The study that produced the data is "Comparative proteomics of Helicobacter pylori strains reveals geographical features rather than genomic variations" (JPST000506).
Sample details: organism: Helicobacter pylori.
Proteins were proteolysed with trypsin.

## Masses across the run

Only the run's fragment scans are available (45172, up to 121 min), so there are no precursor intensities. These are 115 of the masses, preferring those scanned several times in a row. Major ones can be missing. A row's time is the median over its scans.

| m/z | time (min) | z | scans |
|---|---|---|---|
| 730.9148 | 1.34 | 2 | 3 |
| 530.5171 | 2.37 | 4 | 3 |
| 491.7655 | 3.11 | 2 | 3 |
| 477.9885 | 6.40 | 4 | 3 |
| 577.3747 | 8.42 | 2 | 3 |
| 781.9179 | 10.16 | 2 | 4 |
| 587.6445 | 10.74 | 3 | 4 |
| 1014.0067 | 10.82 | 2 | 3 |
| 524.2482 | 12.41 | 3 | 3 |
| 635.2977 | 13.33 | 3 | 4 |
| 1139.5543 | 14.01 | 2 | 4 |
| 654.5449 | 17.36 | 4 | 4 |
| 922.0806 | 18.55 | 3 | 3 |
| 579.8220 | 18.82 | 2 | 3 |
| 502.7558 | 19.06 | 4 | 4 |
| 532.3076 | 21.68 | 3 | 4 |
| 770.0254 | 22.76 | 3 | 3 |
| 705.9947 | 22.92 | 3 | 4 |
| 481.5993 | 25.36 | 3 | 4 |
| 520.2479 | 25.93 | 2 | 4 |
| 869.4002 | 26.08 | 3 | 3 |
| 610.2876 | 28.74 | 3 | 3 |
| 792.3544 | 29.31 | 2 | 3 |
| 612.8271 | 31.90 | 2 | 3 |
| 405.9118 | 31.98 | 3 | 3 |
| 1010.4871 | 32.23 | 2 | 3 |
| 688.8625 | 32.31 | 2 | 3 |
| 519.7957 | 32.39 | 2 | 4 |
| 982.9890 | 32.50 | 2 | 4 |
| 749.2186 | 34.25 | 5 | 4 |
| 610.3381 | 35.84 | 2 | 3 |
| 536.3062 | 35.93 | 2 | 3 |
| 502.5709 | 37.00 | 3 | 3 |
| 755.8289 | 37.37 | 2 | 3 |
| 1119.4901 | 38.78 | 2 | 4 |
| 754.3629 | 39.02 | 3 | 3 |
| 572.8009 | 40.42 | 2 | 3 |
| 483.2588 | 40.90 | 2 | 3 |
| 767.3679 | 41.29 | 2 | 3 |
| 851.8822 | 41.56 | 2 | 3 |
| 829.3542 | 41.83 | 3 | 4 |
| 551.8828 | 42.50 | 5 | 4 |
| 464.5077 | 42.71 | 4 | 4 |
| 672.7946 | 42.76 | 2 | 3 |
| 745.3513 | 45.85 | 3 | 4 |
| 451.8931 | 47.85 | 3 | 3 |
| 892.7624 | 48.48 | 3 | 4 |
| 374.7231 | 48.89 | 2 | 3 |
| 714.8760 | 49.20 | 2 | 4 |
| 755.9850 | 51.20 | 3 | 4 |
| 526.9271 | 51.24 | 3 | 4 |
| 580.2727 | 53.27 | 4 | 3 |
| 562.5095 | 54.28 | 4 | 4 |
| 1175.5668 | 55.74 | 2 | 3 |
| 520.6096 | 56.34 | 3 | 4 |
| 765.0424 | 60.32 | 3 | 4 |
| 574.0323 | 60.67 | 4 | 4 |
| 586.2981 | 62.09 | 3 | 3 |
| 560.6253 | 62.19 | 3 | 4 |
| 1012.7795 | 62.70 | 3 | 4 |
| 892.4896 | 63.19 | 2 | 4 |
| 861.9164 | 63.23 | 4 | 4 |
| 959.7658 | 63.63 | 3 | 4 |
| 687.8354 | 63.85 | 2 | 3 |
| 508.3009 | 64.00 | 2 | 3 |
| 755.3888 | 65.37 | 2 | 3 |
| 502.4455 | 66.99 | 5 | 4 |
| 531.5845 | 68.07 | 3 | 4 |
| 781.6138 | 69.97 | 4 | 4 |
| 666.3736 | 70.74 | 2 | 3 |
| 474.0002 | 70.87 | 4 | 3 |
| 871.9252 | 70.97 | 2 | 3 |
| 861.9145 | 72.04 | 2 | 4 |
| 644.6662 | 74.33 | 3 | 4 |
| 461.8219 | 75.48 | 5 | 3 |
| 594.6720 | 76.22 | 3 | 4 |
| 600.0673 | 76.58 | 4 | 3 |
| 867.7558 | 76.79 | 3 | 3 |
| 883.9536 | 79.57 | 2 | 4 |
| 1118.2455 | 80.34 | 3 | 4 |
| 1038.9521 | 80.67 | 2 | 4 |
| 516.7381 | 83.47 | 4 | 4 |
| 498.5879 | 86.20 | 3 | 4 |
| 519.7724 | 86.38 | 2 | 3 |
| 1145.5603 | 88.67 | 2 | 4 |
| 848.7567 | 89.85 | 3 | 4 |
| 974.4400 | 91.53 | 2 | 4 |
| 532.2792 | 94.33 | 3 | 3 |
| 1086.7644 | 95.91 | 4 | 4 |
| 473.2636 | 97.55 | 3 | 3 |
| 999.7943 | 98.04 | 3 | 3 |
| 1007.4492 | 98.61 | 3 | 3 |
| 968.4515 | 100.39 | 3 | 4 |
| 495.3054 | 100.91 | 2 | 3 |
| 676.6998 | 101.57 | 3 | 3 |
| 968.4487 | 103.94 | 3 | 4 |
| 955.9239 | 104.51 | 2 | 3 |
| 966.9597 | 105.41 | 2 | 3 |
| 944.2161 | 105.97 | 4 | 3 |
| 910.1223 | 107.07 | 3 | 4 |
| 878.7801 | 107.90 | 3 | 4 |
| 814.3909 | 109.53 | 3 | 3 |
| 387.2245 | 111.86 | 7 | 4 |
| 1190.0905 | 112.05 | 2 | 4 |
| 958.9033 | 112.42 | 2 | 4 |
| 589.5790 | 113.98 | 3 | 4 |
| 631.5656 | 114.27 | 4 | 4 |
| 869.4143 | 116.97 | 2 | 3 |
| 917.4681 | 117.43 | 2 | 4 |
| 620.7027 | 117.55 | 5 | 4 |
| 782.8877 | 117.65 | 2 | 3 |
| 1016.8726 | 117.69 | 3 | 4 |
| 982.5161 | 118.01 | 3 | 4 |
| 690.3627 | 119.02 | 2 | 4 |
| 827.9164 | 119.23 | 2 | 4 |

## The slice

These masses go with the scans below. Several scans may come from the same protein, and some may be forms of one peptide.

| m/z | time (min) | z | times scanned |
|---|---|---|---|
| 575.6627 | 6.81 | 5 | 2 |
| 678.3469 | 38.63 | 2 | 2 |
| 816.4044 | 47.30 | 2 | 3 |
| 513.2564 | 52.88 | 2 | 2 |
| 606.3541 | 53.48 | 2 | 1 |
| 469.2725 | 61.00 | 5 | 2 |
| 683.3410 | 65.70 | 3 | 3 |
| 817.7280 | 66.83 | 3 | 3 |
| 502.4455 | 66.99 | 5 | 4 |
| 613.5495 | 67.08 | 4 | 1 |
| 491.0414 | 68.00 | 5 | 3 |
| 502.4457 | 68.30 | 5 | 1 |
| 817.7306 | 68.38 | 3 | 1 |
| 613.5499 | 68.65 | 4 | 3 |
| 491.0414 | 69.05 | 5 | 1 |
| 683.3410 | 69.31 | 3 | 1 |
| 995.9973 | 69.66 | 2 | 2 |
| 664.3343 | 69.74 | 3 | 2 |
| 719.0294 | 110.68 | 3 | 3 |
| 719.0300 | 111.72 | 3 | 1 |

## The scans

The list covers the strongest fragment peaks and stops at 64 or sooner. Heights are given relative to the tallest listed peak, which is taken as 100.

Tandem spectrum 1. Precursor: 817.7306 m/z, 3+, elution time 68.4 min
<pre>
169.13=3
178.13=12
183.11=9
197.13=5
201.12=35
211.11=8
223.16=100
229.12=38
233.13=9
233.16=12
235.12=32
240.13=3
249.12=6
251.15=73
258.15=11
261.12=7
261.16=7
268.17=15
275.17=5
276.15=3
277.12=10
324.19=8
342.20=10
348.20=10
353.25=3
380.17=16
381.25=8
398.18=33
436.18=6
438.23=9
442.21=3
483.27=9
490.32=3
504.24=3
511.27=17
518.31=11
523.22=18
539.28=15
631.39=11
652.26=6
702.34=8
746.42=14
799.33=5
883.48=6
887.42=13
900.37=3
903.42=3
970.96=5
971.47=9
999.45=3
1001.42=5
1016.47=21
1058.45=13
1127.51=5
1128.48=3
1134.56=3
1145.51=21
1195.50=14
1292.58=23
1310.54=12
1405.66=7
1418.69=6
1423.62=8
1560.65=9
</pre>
Possible peptides:
1. YPHIPVALHLDHGTTFESC[Carbamidomethyl]EK: high
Source protein: Fructose-bisphosphate aldolase (fba, Q9ZMQ6)
Marked peaks: y2 (276.15) | y3 (436.18) | y4 (523.22) | y5 (652.26) | y6 (799.33) | y7 (900.37) | y8 (1001.42) | y9 (1058.45) | y10 (1195.50) | y11 (1310.54) | y12 (1423.62) | y13 (1560.65) | y17(2+) (970.96) | b2 (261.12) | b3 (398.18) | b4 (511.27) | y2-18 (258.15) | b3-18 (380.17) | a2 (233.13) | a4 (483.27) | int PVA (268.17) | int PHI (348.20) | int IPVA (381.25) | int PVALH (518.31) | int PVALHL (631.39) | y17(2+) M+1 (971.47)

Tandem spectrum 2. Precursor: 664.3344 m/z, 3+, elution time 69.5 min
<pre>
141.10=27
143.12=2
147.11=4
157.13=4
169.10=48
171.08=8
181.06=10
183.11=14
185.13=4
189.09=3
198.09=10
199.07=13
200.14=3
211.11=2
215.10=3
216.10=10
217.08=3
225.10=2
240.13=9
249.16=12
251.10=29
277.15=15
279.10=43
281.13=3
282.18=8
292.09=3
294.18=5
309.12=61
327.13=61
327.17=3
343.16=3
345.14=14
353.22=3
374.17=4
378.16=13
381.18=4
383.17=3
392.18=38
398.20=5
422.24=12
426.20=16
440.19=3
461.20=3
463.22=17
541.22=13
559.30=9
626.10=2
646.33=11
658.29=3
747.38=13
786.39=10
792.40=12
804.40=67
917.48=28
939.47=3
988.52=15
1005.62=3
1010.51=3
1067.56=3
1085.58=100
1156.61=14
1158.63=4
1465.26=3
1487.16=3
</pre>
Possible peptides:
1. ESQVDYLAPAIGTSHGAFK: high
Source protein: Fructose-bisphosphate aldolase (fba, Q9ZMQ6)
Marked peaks: y1 (147.11) | y2 (294.18) | y3(2+) (183.11) | y4 (422.24) | y5 (559.30) | y6 (646.33) | y7 (747.38) | y8 (804.40) | y9 (917.48) | y10 (988.52) | y11 (1085.58) | y12 (1156.61) | b2 (217.08) | b3 (345.14) | y2-17 (277.15) | y8-18 (786.39) | y11-18 (1067.56) | b2-18 (199.07) | b3-18 (327.13) | b4-18 (426.20) | b5-18 (541.22) | a2 (189.09) | int AP-28 (141.10) | int LA-28 (157.13) | int AP (169.10) | int LA (185.13) | int SQ-18 (198.09) | int VD (215.10) | int SQ (216.10) | int SH (225.10) | int APA (240.13) | int DY-28 (251.10) | int DY (279.10) | int LAP (282.18) | int QVD (343.16) | int LAPA (353.22) | int VDY (378.16) | int GTSH (383.17) | int DYL (392.18) | int DYLA (463.22)

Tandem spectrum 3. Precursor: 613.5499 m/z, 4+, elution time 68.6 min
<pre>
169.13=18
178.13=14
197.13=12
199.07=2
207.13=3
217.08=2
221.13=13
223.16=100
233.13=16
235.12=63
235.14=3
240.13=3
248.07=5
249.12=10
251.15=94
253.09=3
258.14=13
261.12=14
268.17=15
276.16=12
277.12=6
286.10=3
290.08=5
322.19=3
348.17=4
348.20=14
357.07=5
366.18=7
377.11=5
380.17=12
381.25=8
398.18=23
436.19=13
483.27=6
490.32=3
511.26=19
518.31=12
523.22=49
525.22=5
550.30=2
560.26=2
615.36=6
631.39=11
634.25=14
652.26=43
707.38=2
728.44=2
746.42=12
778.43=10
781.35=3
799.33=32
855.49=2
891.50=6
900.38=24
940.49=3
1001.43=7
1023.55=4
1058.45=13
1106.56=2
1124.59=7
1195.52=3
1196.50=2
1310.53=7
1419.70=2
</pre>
Same neutral mass as scan 1, at another charge and at about the same time. Shared peaks include that scan's y3, y4, y5, y6, y7, y8, y9 and y11.
Possible peptides:
1. YPHIPVALHLDHGTTFESC[Carbamidomethyl]EK: high
Source protein: Fructose-bisphosphate aldolase (fba, Q9ZMQ6)
Marked peaks: y2 (276.16) | y3 (436.19) | y4 (523.22) | y5 (652.26) | y6 (799.33) | y7 (900.38) | y8 (1001.43) | y9 (1058.45) | y11 (1310.53) | b2 (261.12) | b3 (398.18) | b4 (511.26) | b6 (707.38) | b7 (778.43) | b8 (891.50) | y2-18 (258.14) | y5-18 (634.25) | b3-18 (380.17) | a2 (233.13) | a4 (483.27) | int PVA (268.17) | int ALH (322.19) | int PHI (348.20) | int HLD (366.18) | int ESC[Carbamidomethyl] (377.11) | int IPVA (381.25) | int PVALH (518.31) | int PHIPVA (615.36) | int PVALHL (631.39)

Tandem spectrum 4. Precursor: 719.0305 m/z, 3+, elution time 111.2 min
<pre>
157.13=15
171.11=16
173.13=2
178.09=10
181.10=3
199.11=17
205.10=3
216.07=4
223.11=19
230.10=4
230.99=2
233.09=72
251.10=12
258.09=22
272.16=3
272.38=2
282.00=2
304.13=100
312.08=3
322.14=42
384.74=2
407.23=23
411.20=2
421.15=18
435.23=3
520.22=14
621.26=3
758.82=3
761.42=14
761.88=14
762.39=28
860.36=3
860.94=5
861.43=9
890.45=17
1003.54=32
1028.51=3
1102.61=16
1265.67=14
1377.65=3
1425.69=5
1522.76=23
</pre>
Possible peptides:
1. YSAIPTPC[Carbamidomethyl]YVLESERLEK: high
Source protein: Carboxynorspermidine/carboxyspermidine decarboxylase (BB413_01720, A0A2A6XG27)
Marked peaks: y6 (761.42) | y7 (890.45) | y8 (1003.54) | y9 (1102.61) | y10 (1265.67) | y11 (1425.69) | y12 (1522.76) | y12(2+) (761.88) | y14(2+) (860.94) | b2 (251.10) | b3 (322.14) | b4 (435.23) | b2-18 (233.09) | b3-18 (304.13) | a2 (223.11) | a4 (407.23) | int PT-28 (171.11) | int PT-18 (181.10) | int PT (199.11) | int PC[Carbamidomethyl]-28 (230.10) | int PC[Carbamidomethyl] (258.09) | int SAI (272.16) | int PC[Carbamidomethyl]Y (421.15) | int PC[Carbamidomethyl]YV (520.22) | y14(2+) M+1 (861.43)

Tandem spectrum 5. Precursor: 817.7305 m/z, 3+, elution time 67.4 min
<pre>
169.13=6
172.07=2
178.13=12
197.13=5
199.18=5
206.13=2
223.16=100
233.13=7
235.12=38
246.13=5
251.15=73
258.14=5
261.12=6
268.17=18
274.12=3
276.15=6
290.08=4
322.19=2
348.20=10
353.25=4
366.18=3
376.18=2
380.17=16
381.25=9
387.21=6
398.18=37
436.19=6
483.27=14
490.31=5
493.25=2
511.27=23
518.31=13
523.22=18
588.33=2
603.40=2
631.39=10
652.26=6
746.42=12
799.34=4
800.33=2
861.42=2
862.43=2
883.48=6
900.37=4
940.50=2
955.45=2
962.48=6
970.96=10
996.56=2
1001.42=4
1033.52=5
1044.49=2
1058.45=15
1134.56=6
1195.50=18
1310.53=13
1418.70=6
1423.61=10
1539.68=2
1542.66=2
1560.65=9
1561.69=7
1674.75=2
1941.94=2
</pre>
The same precursor as scan 1. The peaks in common include scan 1's y6, y7, y8, y9, y10, y11, y12 and y17(2+).
Possible peptides:
1. YPHIPVALHLDHGTTFESC[Carbamidomethyl]EK: high
Source protein: Fructose-bisphosphate aldolase (fba, Q9ZMQ6)
Marked peaks: y2 (276.15) | y3 (436.19) | y4 (523.22) | y5 (652.26) | y6 (799.34) | y7 (900.37) | y8 (1001.42) | y9 (1058.45) | y10 (1195.50) | y11 (1310.53) | y12 (1423.61) | y17(2+) (970.96) | b2 (261.12) | b3 (398.18) | b4 (511.27) | y2-18 (258.14) | y13-18 (1542.66) | b3-18 (380.17) | b4-18 (493.25) | a2 (233.13) | a4 (483.27) | int PVA (268.17) | int ALH (322.19) | int PHI (348.20) | int HLD (366.18) | int IPVA (381.25) | int PVALH (518.31) | int PVALHL (631.39)

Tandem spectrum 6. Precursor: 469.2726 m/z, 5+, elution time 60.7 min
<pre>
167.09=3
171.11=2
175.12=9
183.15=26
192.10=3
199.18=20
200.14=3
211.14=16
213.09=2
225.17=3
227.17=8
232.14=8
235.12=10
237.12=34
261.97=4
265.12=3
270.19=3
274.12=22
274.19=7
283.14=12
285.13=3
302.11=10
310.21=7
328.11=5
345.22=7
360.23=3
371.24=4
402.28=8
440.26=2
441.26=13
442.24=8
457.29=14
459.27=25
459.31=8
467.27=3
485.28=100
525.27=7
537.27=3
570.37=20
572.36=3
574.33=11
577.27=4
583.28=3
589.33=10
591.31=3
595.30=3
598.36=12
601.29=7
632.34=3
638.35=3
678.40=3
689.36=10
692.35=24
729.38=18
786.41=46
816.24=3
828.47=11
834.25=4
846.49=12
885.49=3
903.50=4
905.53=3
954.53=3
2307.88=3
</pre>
Possible peptides:
1. RLTNIPLVLHGASAIPDD[Carbamidomethyl]VRK: very low
2. RLTNIPLVLHGASAIPDDVRK[Carbamidomethyl]: very low
Source protein: Fructose-bisphosphate aldolase (fba, Q9ZMQ6), if the peptide is right
Marked peaks for the leading candidate: y3 (402.28) | y4 (574.33) | y5 (689.36) | y6 (786.41) | b2 (270.19) | b3 (371.24) | b4 (485.28) | b5 (598.36) | b4-18 (467.27) | b6-17 (678.40) | a4 (457.29) | a5 (570.37) | int PLV (310.21)

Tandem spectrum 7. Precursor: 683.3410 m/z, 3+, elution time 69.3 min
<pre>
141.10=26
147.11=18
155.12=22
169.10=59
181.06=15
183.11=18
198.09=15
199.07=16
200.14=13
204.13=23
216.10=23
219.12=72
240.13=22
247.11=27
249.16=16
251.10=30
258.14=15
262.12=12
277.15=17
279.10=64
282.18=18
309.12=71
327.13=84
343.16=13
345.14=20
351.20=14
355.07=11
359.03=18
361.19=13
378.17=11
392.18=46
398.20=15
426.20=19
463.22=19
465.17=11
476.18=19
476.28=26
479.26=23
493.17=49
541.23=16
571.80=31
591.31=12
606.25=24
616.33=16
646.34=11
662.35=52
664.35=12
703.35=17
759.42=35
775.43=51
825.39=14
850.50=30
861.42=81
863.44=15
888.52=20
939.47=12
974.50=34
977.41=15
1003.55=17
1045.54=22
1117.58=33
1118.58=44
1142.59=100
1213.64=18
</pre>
Possible peptides: unidentified

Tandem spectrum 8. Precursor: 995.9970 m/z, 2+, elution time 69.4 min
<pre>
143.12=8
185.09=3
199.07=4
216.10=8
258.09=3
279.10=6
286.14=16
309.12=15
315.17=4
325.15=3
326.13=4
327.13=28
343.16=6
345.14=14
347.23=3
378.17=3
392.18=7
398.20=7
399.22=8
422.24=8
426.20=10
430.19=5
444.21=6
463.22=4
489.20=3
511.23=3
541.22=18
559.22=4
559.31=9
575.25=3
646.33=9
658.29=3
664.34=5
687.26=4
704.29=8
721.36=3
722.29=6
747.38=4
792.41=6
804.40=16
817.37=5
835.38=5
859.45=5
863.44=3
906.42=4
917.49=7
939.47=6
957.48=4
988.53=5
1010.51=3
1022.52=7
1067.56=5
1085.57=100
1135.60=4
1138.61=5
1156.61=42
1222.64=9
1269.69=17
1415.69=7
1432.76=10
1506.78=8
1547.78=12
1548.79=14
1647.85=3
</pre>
Same neutral mass as scan 2, at another charge and at about the same time. Shared peaks include that scan's y5, y6, y7, y8, y9, y10, y11 and y12.
Possible peptides:
1. ESQVDYLAPAIGTSHGAFK: high
Source protein: Fructose-bisphosphate aldolase (fba, Q9ZMQ6)
Marked peaks: y4 (422.24) | y5 (559.31) | y6 (646.33) | y7 (747.38) | y8 (804.40) | y9 (917.49) | y10 (988.53) | y11 (1085.57) | y12 (1156.61) | y13 (1269.69) | y14 (1432.76) | y15 (1547.78) | b3 (345.14) | b4 (444.21) | b6 (722.29) | b7 (835.38) | b8 (906.42) | y11-18 (1067.56) | y12-18 (1138.61) | b2-18 (199.07) | b3-18 (327.13) | b4-18 (426.20) | b5-18 (541.22) | b6-18 (704.29) | b7-18 (817.37) | int SQ (216.10) | int DY (279.10) | int SQV (315.17) | int QVD (343.16) | int VDY (378.17) | int DYL (392.18) | int SQVD (430.19) | int DYLA (463.22) | y15 M+1 (1548.79)

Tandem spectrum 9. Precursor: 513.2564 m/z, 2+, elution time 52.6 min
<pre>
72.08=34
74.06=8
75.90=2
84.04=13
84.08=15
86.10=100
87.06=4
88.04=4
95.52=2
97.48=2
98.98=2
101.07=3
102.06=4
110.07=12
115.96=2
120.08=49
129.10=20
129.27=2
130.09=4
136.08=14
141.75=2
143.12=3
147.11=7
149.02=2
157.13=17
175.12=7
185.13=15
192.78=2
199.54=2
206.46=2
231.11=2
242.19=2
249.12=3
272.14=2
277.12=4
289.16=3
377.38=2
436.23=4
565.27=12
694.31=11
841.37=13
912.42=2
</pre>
Possible peptides:
1. LAFEEFGGR: high
Source protein: Carboxynorspermidine/carboxyspermidine decarboxylase (BB413_01720, A0A2A6XG27)
Marked peaks: y1 (175.12) | y3 (289.16) | y4 (436.23) | y5 (565.27) | y6 (694.31) | y7 (841.37) | y8 (912.42) | b2 (185.13) | y3-17 (272.14) | a2 (157.13) | int FE-28 (249.12) | int FE (277.12) | immonium E-18 (84.04) | immonium L/I (86.10) | immonium E (102.06) | immonium F (120.08)

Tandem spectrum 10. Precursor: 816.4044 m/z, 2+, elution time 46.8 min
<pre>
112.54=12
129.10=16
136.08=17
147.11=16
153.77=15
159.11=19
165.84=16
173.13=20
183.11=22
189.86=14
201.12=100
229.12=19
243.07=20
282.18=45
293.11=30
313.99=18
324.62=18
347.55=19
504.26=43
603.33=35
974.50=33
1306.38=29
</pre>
Possible peptides:
1. ISVENDEELVEVEK: fairly high
Source protein: Carboxynorspermidine/carboxyspermidine decarboxylase (BB413_01720, A0A2A6XG27)
Marked peaks: y1 (147.11) | y4 (504.26) | y5 (603.33) | y8 (974.50) | b2 (201.12) | y1-18 (129.10) | b2-18 (183.11) | b3-18 (282.18) | a2 (173.13) | int VE (229.12)

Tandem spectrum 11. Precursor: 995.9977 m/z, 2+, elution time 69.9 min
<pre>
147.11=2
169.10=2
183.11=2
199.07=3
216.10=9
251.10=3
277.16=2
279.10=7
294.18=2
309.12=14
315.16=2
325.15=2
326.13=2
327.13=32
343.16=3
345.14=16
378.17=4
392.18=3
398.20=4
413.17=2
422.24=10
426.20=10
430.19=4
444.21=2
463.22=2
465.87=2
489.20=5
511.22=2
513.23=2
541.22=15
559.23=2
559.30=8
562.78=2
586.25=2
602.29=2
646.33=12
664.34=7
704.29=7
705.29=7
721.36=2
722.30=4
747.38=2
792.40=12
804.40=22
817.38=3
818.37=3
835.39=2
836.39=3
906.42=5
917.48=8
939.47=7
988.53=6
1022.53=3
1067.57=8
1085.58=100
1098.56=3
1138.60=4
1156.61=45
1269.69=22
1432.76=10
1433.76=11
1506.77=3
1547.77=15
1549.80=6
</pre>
Same neutral mass as scan 2, in a different charge state and at about the same time. Recurring here: scan 2's y5, y6, y7, y8, y9, y10, y11 and y12.
Possible peptides:
1. ESQVDYLAPAIGTSHGAFK: high
Source protein: Fructose-bisphosphate aldolase (fba, Q9ZMQ6)
Marked peaks: y1 (147.11) | y2 (294.18) | y4 (422.24) | y5 (559.30) | y6 (646.33) | y7 (747.38) | y8 (804.40) | y9 (917.48) | y10 (988.53) | y11 (1085.58) | y12 (1156.61) | y13 (1269.69) | y14 (1432.76) | y15 (1547.77) | b3 (345.14) | b4 (444.21) | b5 (559.23) | b6 (722.30) | b7 (835.39) | b8 (906.42) | y2-17 (277.16) | y11-18 (1067.57) | y12-18 (1138.60) | b2-18 (199.07) | b3-18 (327.13) | b4-18 (426.20) | b5-18 (541.22) | b6-18 (704.29) | b7-18 (817.38) | int AP (169.10) | int SQ (216.10) | int DY-28 (251.10) | int DY (279.10) | int SQV (315.16) | int QVD (343.16) | int VDY (378.17) | int DYL (392.18) | int SQVD (430.19) | int DYLA (463.22) | b7 M+1 (836.39) | y14 M+1 (1433.76)

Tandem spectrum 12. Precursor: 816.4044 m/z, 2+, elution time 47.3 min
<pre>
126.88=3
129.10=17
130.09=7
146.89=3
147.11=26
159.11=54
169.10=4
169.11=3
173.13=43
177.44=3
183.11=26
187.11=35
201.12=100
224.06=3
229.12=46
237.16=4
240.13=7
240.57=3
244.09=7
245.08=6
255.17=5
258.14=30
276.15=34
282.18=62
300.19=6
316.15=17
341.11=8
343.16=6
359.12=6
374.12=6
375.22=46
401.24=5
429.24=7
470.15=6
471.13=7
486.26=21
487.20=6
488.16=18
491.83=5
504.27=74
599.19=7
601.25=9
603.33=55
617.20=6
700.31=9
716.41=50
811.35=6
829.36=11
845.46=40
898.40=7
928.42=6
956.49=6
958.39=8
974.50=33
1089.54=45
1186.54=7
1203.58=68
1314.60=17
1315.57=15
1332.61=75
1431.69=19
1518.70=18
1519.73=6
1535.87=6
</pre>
Same precursor as scan 10. Shared peaks include that scan's b2, y1, y4, y5 and y8.
Possible peptides:
1. ISVENDEELVEVEK: high
Source protein: Carboxynorspermidine/carboxyspermidine decarboxylase (BB413_01720, A0A2A6XG27)
Marked peaks: y1 (147.11) | y2 (276.15) | y3 (375.22) | y4 (504.27) | y5 (603.33) | y6 (716.41) | y7 (845.46) | y8 (974.50) | y9 (1089.54) | y10 (1203.58) | y11 (1332.61) | y12 (1431.69) | y13 (1518.70) | b2 (201.12) | b3 (300.19) | b4 (429.24) | y1-18 (129.10) | y1-17 (130.09) | y2-18 (258.14) | y4-18 (486.26) | y8-18 (956.49) | y10-17 (1186.54) | y11-18 (1314.60) | y11-17 (1315.57) | b2-18 (183.11) | b3-18 (282.18) | a2 (173.13) | a4 (401.24) | int SV-28 (159.11) | int SV-18 (169.10) | int SV (187.11) | int VE (229.12) | int EN (244.09) | int DE (245.08) | int SVE (316.15) | int END-18 (341.11) | int VEN (343.16) | int END (359.12) | int DEE (374.12) | int DEEL (487.20) | int ENDE (488.16)

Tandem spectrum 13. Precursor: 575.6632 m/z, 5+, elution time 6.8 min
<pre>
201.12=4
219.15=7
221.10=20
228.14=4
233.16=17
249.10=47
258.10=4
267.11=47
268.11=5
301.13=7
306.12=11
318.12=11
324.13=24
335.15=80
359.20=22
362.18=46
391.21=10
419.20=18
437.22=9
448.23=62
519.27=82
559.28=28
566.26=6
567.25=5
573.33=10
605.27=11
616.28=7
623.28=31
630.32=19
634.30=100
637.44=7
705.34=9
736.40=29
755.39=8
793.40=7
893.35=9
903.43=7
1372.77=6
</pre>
Possible peptides:
1. EHGLEGVSGLHFHTHC[Carbamidomethyl]EQNADALC[Carbamidomethyl]R: fairly high
Source protein: Carboxynorspermidine/carboxyspermidine decarboxylase (BB413_01720, A0A2A6XG27)
Marked peaks: y2 (335.15) | y3 (448.23) | y4 (519.27) | y5 (634.30) | y6 (705.34) | b2 (267.11) | b3 (324.13) | b4 (437.22) | b5 (566.26) | b6 (623.28) | y2-17 (318.12) | y5-18 (616.28) | b2-18 (249.10) | b3-18 (306.12) | b4-18 (419.20) | b6-18 (605.27)

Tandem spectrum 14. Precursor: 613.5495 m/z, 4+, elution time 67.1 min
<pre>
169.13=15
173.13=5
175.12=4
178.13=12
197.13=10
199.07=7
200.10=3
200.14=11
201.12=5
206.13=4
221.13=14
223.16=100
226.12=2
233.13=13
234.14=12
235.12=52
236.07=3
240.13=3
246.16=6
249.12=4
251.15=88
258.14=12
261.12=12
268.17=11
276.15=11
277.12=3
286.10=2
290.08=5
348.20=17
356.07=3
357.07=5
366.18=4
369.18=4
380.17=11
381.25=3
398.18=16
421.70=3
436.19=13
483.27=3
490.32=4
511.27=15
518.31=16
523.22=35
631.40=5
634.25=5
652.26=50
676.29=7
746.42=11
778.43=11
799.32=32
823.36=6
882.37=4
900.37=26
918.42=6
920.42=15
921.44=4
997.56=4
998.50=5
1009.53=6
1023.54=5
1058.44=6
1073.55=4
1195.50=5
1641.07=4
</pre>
Same neutral mass as scan 5, at another charge and at about the same time. Recurring here: scan 5's y2, y3, y4, y5, y6, y7, y9 and y10.
Possible peptides:
1. YPHIPVALHLDHGTTFESC[Carbamidomethyl]EK: high
Source protein: Fructose-bisphosphate aldolase (fba, Q9ZMQ6)
Marked peaks: y2 (276.15) | y3 (436.19) | y4 (523.22) | y5 (652.26) | y6 (799.32) | y7 (900.37) | y9 (1058.44) | y10 (1195.50) | b2 (261.12) | b3 (398.18) | b4 (511.27) | b7 (778.43) | y2-18 (258.14) | y5-18 (634.25) | y7-18 (882.37) | b3-18 (380.17) | a2 (233.13) | a4 (483.27) | int PVA (268.17) | int PHI (348.20) | int HLD (366.18) | int IPVA (381.25) | int PVALH (518.31) | int PVALHL (631.40)

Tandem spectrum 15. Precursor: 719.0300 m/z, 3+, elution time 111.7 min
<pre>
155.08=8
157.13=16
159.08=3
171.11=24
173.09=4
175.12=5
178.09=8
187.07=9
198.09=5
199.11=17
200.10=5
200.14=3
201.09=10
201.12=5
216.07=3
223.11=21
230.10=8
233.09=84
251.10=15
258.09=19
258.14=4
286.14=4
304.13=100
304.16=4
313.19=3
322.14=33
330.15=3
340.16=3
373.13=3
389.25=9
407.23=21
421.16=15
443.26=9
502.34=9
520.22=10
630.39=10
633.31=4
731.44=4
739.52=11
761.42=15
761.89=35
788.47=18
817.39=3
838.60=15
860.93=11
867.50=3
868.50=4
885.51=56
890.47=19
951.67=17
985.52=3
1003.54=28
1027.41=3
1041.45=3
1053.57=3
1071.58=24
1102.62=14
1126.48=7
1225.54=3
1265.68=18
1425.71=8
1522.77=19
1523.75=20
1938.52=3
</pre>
The same precursor as scan 4. The peaks in common include that scan's y7, y8, y9, y10, y11, y12, y12(2+) and y14(2+).
Possible peptides:
1. YSAIPTPC[Carbamidomethyl]YVLESERLEK: high
Source protein: Carboxynorspermidine/carboxyspermidine decarboxylase (BB413_01720, A0A2A6XG27)
Marked peaks: y6 (761.42) | y7 (890.47) | y8 (1003.54) | y9 (1102.62) | y10 (1265.68) | y11 (1425.71) | y12 (1522.77) | y12(2+) (761.89) | y14(2+) (860.93) | b2 (251.10) | b3 (322.14) | y2-18 (258.14) | y8-18 (985.52) | b2-18 (233.09) | b3-18 (304.13) | a2 (223.11) | int SA (159.08) | int PT-28 (171.11) | int PT (199.11) | int PC[Carbamidomethyl]-28 (230.10) | int PC[Carbamidomethyl] (258.09) | int PC[Carbamidomethyl]Y (421.16) | int PC[Carbamidomethyl]YV (520.22) | int PC[Carbamidomethyl]YVL (633.31)

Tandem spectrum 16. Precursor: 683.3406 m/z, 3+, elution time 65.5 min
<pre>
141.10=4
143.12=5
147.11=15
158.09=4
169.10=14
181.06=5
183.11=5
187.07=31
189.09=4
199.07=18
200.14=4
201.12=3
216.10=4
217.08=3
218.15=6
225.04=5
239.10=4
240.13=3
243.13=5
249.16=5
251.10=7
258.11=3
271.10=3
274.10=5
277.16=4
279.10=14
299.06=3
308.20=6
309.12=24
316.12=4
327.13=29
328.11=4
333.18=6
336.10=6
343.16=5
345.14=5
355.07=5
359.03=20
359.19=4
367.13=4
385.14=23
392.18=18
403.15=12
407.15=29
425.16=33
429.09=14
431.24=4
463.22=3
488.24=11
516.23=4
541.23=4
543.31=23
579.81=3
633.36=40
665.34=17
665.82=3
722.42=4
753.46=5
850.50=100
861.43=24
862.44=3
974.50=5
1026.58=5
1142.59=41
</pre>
Possible peptides:
1. ESQVDYLAPAIGTSH[Carbamidomethyl]GAFK: very low
Source protein: Fructose-bisphosphate aldolase (fba, Q9ZMQ6), if the peptide is right
Marked peaks: y1 (147.11) | y3(2+) (183.11) | y8 (861.43) | y9 (974.50) | y11 (1142.59) | b2 (217.08) | b3 (345.14) | y2-17 (277.16) | b2-18 (199.07) | b3-18 (327.13) | b3-17 (328.11) | b5-18 (541.23) | a2 (189.09) | int APA (240.13) | int QVD (343.16) | int IGTS (359.19) | int DYL (392.18) | int DYLA (463.22)

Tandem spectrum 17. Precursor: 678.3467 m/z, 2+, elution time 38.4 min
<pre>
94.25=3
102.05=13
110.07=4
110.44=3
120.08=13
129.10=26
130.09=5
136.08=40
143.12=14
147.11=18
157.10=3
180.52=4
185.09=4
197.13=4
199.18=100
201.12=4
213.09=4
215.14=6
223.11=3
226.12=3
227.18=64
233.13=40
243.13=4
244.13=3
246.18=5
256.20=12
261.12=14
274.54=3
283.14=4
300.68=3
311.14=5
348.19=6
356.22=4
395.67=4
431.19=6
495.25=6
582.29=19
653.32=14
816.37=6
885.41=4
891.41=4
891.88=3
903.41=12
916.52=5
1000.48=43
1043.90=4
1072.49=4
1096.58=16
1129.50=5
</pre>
Possible peptides:
1. LLEPSYASFSNK: high
Source protein: Sodium:calcium antiporter (AM496_07230, A0ABD4B457)
Marked peaks: y1 (147.11) | y3 (348.19) | y4 (495.25) | y5 (582.29) | y6 (653.32) | y8 (903.41) | y9 (1000.48) | y10 (1129.50) | b2 (227.18) | b3 (356.22) | y1-18 (129.10) | y1-17 (130.09) | y2-17 (244.13) | y8-18 (885.41) | a2 (199.18) | int PS-28 (157.10) | int PS (185.09) | int LE-28 (215.14) | int LE (243.13) | immonium E (102.05) | immonium F (120.08) | immonium Y (136.08)

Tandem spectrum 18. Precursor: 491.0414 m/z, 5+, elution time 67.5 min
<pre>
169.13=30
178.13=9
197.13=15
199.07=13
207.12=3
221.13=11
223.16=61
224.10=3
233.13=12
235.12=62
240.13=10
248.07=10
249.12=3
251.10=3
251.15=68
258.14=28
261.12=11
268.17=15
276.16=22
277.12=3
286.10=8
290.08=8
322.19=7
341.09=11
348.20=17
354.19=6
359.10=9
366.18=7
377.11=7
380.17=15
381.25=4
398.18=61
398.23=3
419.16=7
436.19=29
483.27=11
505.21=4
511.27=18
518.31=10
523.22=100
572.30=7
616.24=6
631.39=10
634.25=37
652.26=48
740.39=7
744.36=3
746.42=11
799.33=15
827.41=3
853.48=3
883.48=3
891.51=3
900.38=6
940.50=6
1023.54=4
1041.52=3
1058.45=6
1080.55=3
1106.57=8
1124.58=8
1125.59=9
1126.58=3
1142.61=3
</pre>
Same neutral mass as scan 3, in a different charge state. Shared peaks include that scan's b8, y2, y3, y4, y5, y6, y7 and y9.
Possible peptides:
1. YPHIPVALHLDHGTTFESC[Carbamidomethyl]EK: high
Source protein: Fructose-bisphosphate aldolase (fba, Q9ZMQ6)
Marked peaks: y2 (276.16) | y3 (436.19) | y4 (523.22) | y5 (652.26) | y6 (799.33) | y7 (900.38) | y9 (1058.45) | b2 (261.12) | b3 (398.18) | b4 (511.27) | b8 (891.51) | y2-18 (258.14) | y3-17 (419.16) | y4-18 (505.21) | y5-18 (634.25) | b3-18 (380.17) | a2 (233.13) | a4 (483.27) | int PV-28 (169.13) | int PV (197.13) | int PH-28 (207.12) | int TF-28 (221.13) | int HI-28 (223.16) | int PH (235.12) | int SC[Carbamidomethyl] (248.07) | int TF (249.12) | int HI (251.15) | int PVA (268.17) | int FE (277.12) | int C[Carbamidomethyl]E (290.08) | int ALH (322.19) | int PHI (348.20) | int ESC[Carbamidomethyl]-18 (359.10) | int HLD (366.18) | int ESC[Carbamidomethyl] (377.11) | int IPVA (381.25) | int PVALH (518.31) | int PVALHL (631.39)

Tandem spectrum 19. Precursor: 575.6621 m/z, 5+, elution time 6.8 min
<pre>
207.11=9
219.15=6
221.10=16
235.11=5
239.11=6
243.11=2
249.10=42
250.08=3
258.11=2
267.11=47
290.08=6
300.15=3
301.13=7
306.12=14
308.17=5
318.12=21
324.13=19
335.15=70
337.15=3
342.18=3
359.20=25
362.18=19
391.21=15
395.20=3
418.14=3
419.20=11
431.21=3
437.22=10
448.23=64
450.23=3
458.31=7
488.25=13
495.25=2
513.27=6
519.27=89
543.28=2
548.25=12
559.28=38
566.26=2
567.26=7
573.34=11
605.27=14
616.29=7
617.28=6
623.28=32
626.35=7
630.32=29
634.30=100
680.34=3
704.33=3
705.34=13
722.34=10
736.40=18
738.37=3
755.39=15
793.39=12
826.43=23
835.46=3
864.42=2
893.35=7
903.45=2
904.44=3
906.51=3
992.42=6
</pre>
The same precursor as scan 13 and at about the same time. Recurring here: scan 13's b4, b5, b6, y2, y3, y4, y5 and y6.
Possible peptides:
1. EHGLEGVSGLHFHTHC[Carbamidomethyl]EQNADALC[Carbamidomethyl]R: fairly high
Source protein: Carboxynorspermidine/carboxyspermidine decarboxylase (BB413_01720, A0A2A6XG27)
Marked peaks: y2 (335.15) | y3 (448.23) | y4 (519.27) | y5 (634.30) | y6 (705.34) | b2 (267.11) | b3 (324.13) | b4 (437.22) | b5 (566.26) | b6 (623.28) | b7 (722.34) | y2-17 (318.12) | y3-17 (431.21) | y5-18 (616.29) | b2-18 (249.10) | b3-18 (306.12) | b4-18 (419.20) | b5-18 (548.25) | b6-18 (605.27) | b7-18 (704.33) | a2 (239.11) | int QN (243.11) | int EQ (258.11) | int C[Carbamidomethyl]E (290.08) | int GLE (300.15) | int HGL (308.17) | int SGLH (395.20) | int C[Carbamidomethyl]EQ (418.14)

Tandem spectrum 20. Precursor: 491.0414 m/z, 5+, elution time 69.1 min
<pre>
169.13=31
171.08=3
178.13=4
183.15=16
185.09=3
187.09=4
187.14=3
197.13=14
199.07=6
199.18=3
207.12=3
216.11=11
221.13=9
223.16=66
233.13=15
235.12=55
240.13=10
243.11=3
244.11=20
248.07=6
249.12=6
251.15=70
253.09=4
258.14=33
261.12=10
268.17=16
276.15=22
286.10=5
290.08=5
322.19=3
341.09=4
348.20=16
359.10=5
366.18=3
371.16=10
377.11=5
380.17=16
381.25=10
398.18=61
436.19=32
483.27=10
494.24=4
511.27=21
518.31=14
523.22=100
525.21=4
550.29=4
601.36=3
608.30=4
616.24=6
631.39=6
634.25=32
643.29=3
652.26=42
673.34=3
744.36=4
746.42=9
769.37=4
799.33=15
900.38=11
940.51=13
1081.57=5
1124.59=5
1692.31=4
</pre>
Same precursor as scan 18, but 2 min later. Recurring here: scan 18's b3, b4, y2, y3, y4, y5, y6 and y7.
Possible peptides:
1. YPHIPVALHLDHGTTFESC[Carbamidomethyl]EK: fairly high
Source protein: Fructose-bisphosphate aldolase (fba, Q9ZMQ6)
Marked peaks: y2 (276.15) | y3 (436.19) | y4 (523.22) | y5 (652.26) | y6 (799.33) | y7 (900.38) | b2 (261.12) | b3 (398.18) | b4 (511.27) | y2-18 (258.14) | y5-18 (634.25) | b2-18 (243.11) | b3-18 (380.17) | a2 (233.13) | a4 (483.27) | int PV-28 (169.13) | int PV (197.13) | int PH-28 (207.12) | int TF-28 (221.13) | int HI-28 (223.16) | int PH (235.12) | int SC[Carbamidomethyl] (248.07) | int TF (249.12) | int HI (251.15) | int DH (253.09) | int PVA (268.17) | int C[Carbamidomethyl]E (290.08) | int ALH (322.19) | int PHI (348.20) | int ESC[Carbamidomethyl]-18 (359.10) | int HLD (366.18) | int ESC[Carbamidomethyl] (377.11) | int IPVA (381.25) | int PVALH (518.31) | int PVALHL (631.39)

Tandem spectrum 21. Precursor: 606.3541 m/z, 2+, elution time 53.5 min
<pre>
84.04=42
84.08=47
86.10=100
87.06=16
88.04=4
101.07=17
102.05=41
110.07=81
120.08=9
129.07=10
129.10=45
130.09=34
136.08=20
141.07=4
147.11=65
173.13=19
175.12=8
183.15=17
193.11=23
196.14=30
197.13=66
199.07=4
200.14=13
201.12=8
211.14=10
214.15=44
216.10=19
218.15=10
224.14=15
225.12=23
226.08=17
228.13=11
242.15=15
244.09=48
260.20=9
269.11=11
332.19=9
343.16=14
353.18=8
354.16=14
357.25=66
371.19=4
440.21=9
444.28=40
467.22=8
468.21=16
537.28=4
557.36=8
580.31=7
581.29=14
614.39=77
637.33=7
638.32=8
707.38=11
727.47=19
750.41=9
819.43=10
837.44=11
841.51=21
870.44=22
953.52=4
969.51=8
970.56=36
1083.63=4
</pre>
Possible peptides:
1. QLENLGLSPIK: high
Source protein: Carboxynorspermidine/carboxyspermidine decarboxylase (BB413_01720, A0A2A6XG27)
Marked peaks: y1 (147.11) | y2 (260.20) | y3 (357.25) | y4 (444.28) | y5 (557.36) | y6 (614.39) | y7 (727.47) | y8 (841.51) | y9 (970.56) | b2 (242.15) | b3 (371.19) | y1-18 (129.10) | y1-17 (130.09) | y9-17 (953.52) | b2-18 (224.14) | b2-17 (225.12) | b3-18 (353.18) | b3-17 (354.16) | b4-18 (467.22) | b4-17 (468.21) | b5-18 (580.31) | b5-17 (581.29) | b6-18 (637.33) | b7-18 (750.41) | b8-18 (837.44) | a1 (101.07) | a2 (214.15) | int LS-28 (173.13) | int PI-28 (183.15) | int NL-28 (200.14) | int LS (201.12) | int PI (211.14) | int NL (228.13) | immonium E-18 (84.04) | immonium K-17 (84.08) | immonium L/I (86.10) | immonium N (87.06) | immonium E (102.05)
Looks chimeric with: NEVYGITFNR (2+), giving y1 (175.12) | b2 (244.09) | b3 (343.16) | y4 (537.28) | y6 (707.38) | y7 (870.44) | y8 (969.51)

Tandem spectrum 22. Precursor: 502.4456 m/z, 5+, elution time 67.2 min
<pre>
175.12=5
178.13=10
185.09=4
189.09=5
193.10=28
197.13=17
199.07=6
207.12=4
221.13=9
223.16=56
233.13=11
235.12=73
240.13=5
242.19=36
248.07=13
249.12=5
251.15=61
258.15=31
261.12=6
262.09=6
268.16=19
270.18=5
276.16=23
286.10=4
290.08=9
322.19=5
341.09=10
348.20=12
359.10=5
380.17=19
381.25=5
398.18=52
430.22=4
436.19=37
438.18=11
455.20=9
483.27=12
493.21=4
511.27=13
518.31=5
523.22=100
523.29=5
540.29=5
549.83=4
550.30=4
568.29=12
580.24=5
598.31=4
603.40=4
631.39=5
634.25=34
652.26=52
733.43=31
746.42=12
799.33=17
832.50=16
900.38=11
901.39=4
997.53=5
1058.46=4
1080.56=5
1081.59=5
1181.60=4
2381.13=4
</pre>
Possible peptides:
1. YPHIPVALHLDH[Carbamidomethyl]GTTFESC[Carbamidomethyl]EK: very low
2. YPHIPVALH[Carbamidomethyl]LDHGTTFESC[Carbamidomethyl]EK: very low
3. YPHIPVALHLD[Carbamidomethyl]HGTTFESC[Carbamidomethyl]EK: very low
Source protein: Fructose-bisphosphate aldolase (fba, Q9ZMQ6), if the peptide is right
Marked peaks for the leading candidate: y2 (276.16) | y3 (436.19) | y4 (523.22) | y5 (652.26) | y6 (799.33) | y7 (900.38) | y9 (1058.46) | b2 (261.12) | b3 (398.18) | b4 (511.27) | y2-18 (258.15) | y5-18 (634.25) | b3-18 (380.17) | a2 (233.13) | a4 (483.27) | int PV (197.13) | int PH-28 (207.12) | int TF-28 (221.13) | int HI-28 (223.16) | int PH (235.12) | int SC[Carbamidomethyl] (248.07) | int TF (249.12) | int HI (251.15) | int C[Carbamidomethyl]E-28 (262.09) | int PVA (268.16) | int C[Carbamidomethyl]E (290.08) | int ALH (322.19) | int PHI (348.20) | int IPVA (381.25) | int PVALH (518.31)

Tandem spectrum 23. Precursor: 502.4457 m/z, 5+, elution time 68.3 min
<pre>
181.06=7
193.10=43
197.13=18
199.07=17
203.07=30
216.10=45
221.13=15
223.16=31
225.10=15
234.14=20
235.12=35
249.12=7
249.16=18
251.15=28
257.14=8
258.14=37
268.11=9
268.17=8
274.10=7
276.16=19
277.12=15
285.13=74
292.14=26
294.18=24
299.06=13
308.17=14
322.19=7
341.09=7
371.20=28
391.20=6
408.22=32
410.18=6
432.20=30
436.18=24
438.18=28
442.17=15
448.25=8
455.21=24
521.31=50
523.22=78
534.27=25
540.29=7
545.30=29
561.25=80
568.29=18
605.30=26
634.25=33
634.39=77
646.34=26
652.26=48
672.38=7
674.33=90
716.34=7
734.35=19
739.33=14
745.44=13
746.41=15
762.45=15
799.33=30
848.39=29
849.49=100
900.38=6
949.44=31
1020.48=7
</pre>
Possible peptides:
1. [Carbamidomethyl]-YPHIPVALHLDHGTTFESC[Carbamidomethyl]EK: very low
2. YPH[Carbamidomethyl]IPVALHLDHGTTFESC[Carbamidomethyl]EK: very low
Source protein: Fructose-bisphosphate aldolase (fba, Q9ZMQ6), if the peptide is right
Marked peaks for the leading candidate: y2 (276.16) | y3 (436.18) | y4 (523.22) | y5 (652.26) | y6 (799.33) | y7 (900.38) | b3 (455.21) | b4 (568.29) | y2-18 (258.14) | y5-18 (634.25) | y7-17(2+) (442.17) | a1 (193.10) | a4 (540.29) | int PVA (268.17) | int ALH (322.19)

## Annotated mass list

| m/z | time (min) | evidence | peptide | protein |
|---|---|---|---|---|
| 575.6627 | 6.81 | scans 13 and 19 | EHGLEGVSGLHFHTHC[Carbamidomethyl]EQNADALC[Carbamidomethyl]R | Carboxynorspermidine/carboxyspermidine decarboxylase (A0A2A6XG27) |
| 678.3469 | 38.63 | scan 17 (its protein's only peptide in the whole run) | LLEPSYASFSNK | Sodium:calcium antiporter (A0ABD4B457) (rests on one peptide) |
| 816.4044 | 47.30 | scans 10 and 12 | ISVENDEELVEVEK | Carboxynorspermidine/carboxyspermidine decarboxylase (A0A2A6XG27) |
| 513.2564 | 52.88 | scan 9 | LAFEEFGGR | Carboxynorspermidine/carboxyspermidine decarboxylase (A0A2A6XG27) |
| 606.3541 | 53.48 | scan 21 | QLENLGLSPIK | Carboxynorspermidine/carboxyspermidine decarboxylase (A0A2A6XG27) |
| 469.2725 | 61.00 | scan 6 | RLTNIPLVLHGASAIPDD[Carbamidomethyl]VRK (only a guess) | fba, if the peptide is right |
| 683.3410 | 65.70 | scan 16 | ESQVDYLAPAIGTSH[Carbamidomethyl]GAFK (only a guess) | fba, if the peptide is right |
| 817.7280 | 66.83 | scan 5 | YPHIPVALHLDHGTTFESC[Carbamidomethyl]EK | fba |
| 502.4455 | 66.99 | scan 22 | YPHIPVALHLDH[Carbamidomethyl]GTTFESC[Carbamidomethyl]EK (only a guess) | fba, if the peptide is right |
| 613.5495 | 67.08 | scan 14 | YPHIPVALHLDHGTTFESC[Carbamidomethyl]EK | fba |
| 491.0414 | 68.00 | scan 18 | YPHIPVALHLDHGTTFESC[Carbamidomethyl]EK | fba |
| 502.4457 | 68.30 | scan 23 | [Carbamidomethyl]-YPHIPVALHLDHGTTFESC[Carbamidomethyl]EK (only a guess) | fba, if the peptide is right |
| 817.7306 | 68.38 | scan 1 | YPHIPVALHLDHGTTFESC[Carbamidomethyl]EK | fba |
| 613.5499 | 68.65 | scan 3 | YPHIPVALHLDHGTTFESC[Carbamidomethyl]EK | fba |
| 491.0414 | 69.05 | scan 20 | YPHIPVALHLDHGTTFESC[Carbamidomethyl]EK | fba |
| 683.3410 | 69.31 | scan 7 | not assigned | - |
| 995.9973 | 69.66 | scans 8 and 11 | ESQVDYLAPAIGTSHGAFK | fba |
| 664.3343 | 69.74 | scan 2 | ESQVDYLAPAIGTSHGAFK | fba |
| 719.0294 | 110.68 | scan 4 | YSAIPTPC[Carbamidomethyl]YVLESERLEK | Carboxynorspermidine/carboxyspermidine decarboxylase (A0A2A6XG27) |
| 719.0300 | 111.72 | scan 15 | YSAIPTPC[Carbamidomethyl]YVLESERLEK | Carboxynorspermidine/carboxyspermidine decarboxylase (A0A2A6XG27) |

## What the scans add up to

- Scans 1, 2, 3, 5, 8, 11, 14, 18 and 20: 2 peptides of Fructose-bisphosphate aldolase (fba, Q9ZMQ6). These scans cover residues 72-92 and 166-184 of its 307 residues. Scans 6, 16, 22 and 23 may belong here too.
- Scans 4, 9, 10, 12, 13, 15, 19 and 21: 5 peptides of Carboxynorspermidine/carboxyspermidine decarboxylase (BB413_01720, A0A2A6XG27). These scans cover residues 4-21, 70-78, 127-137, 176-200 and 308-321 of its 405 residues.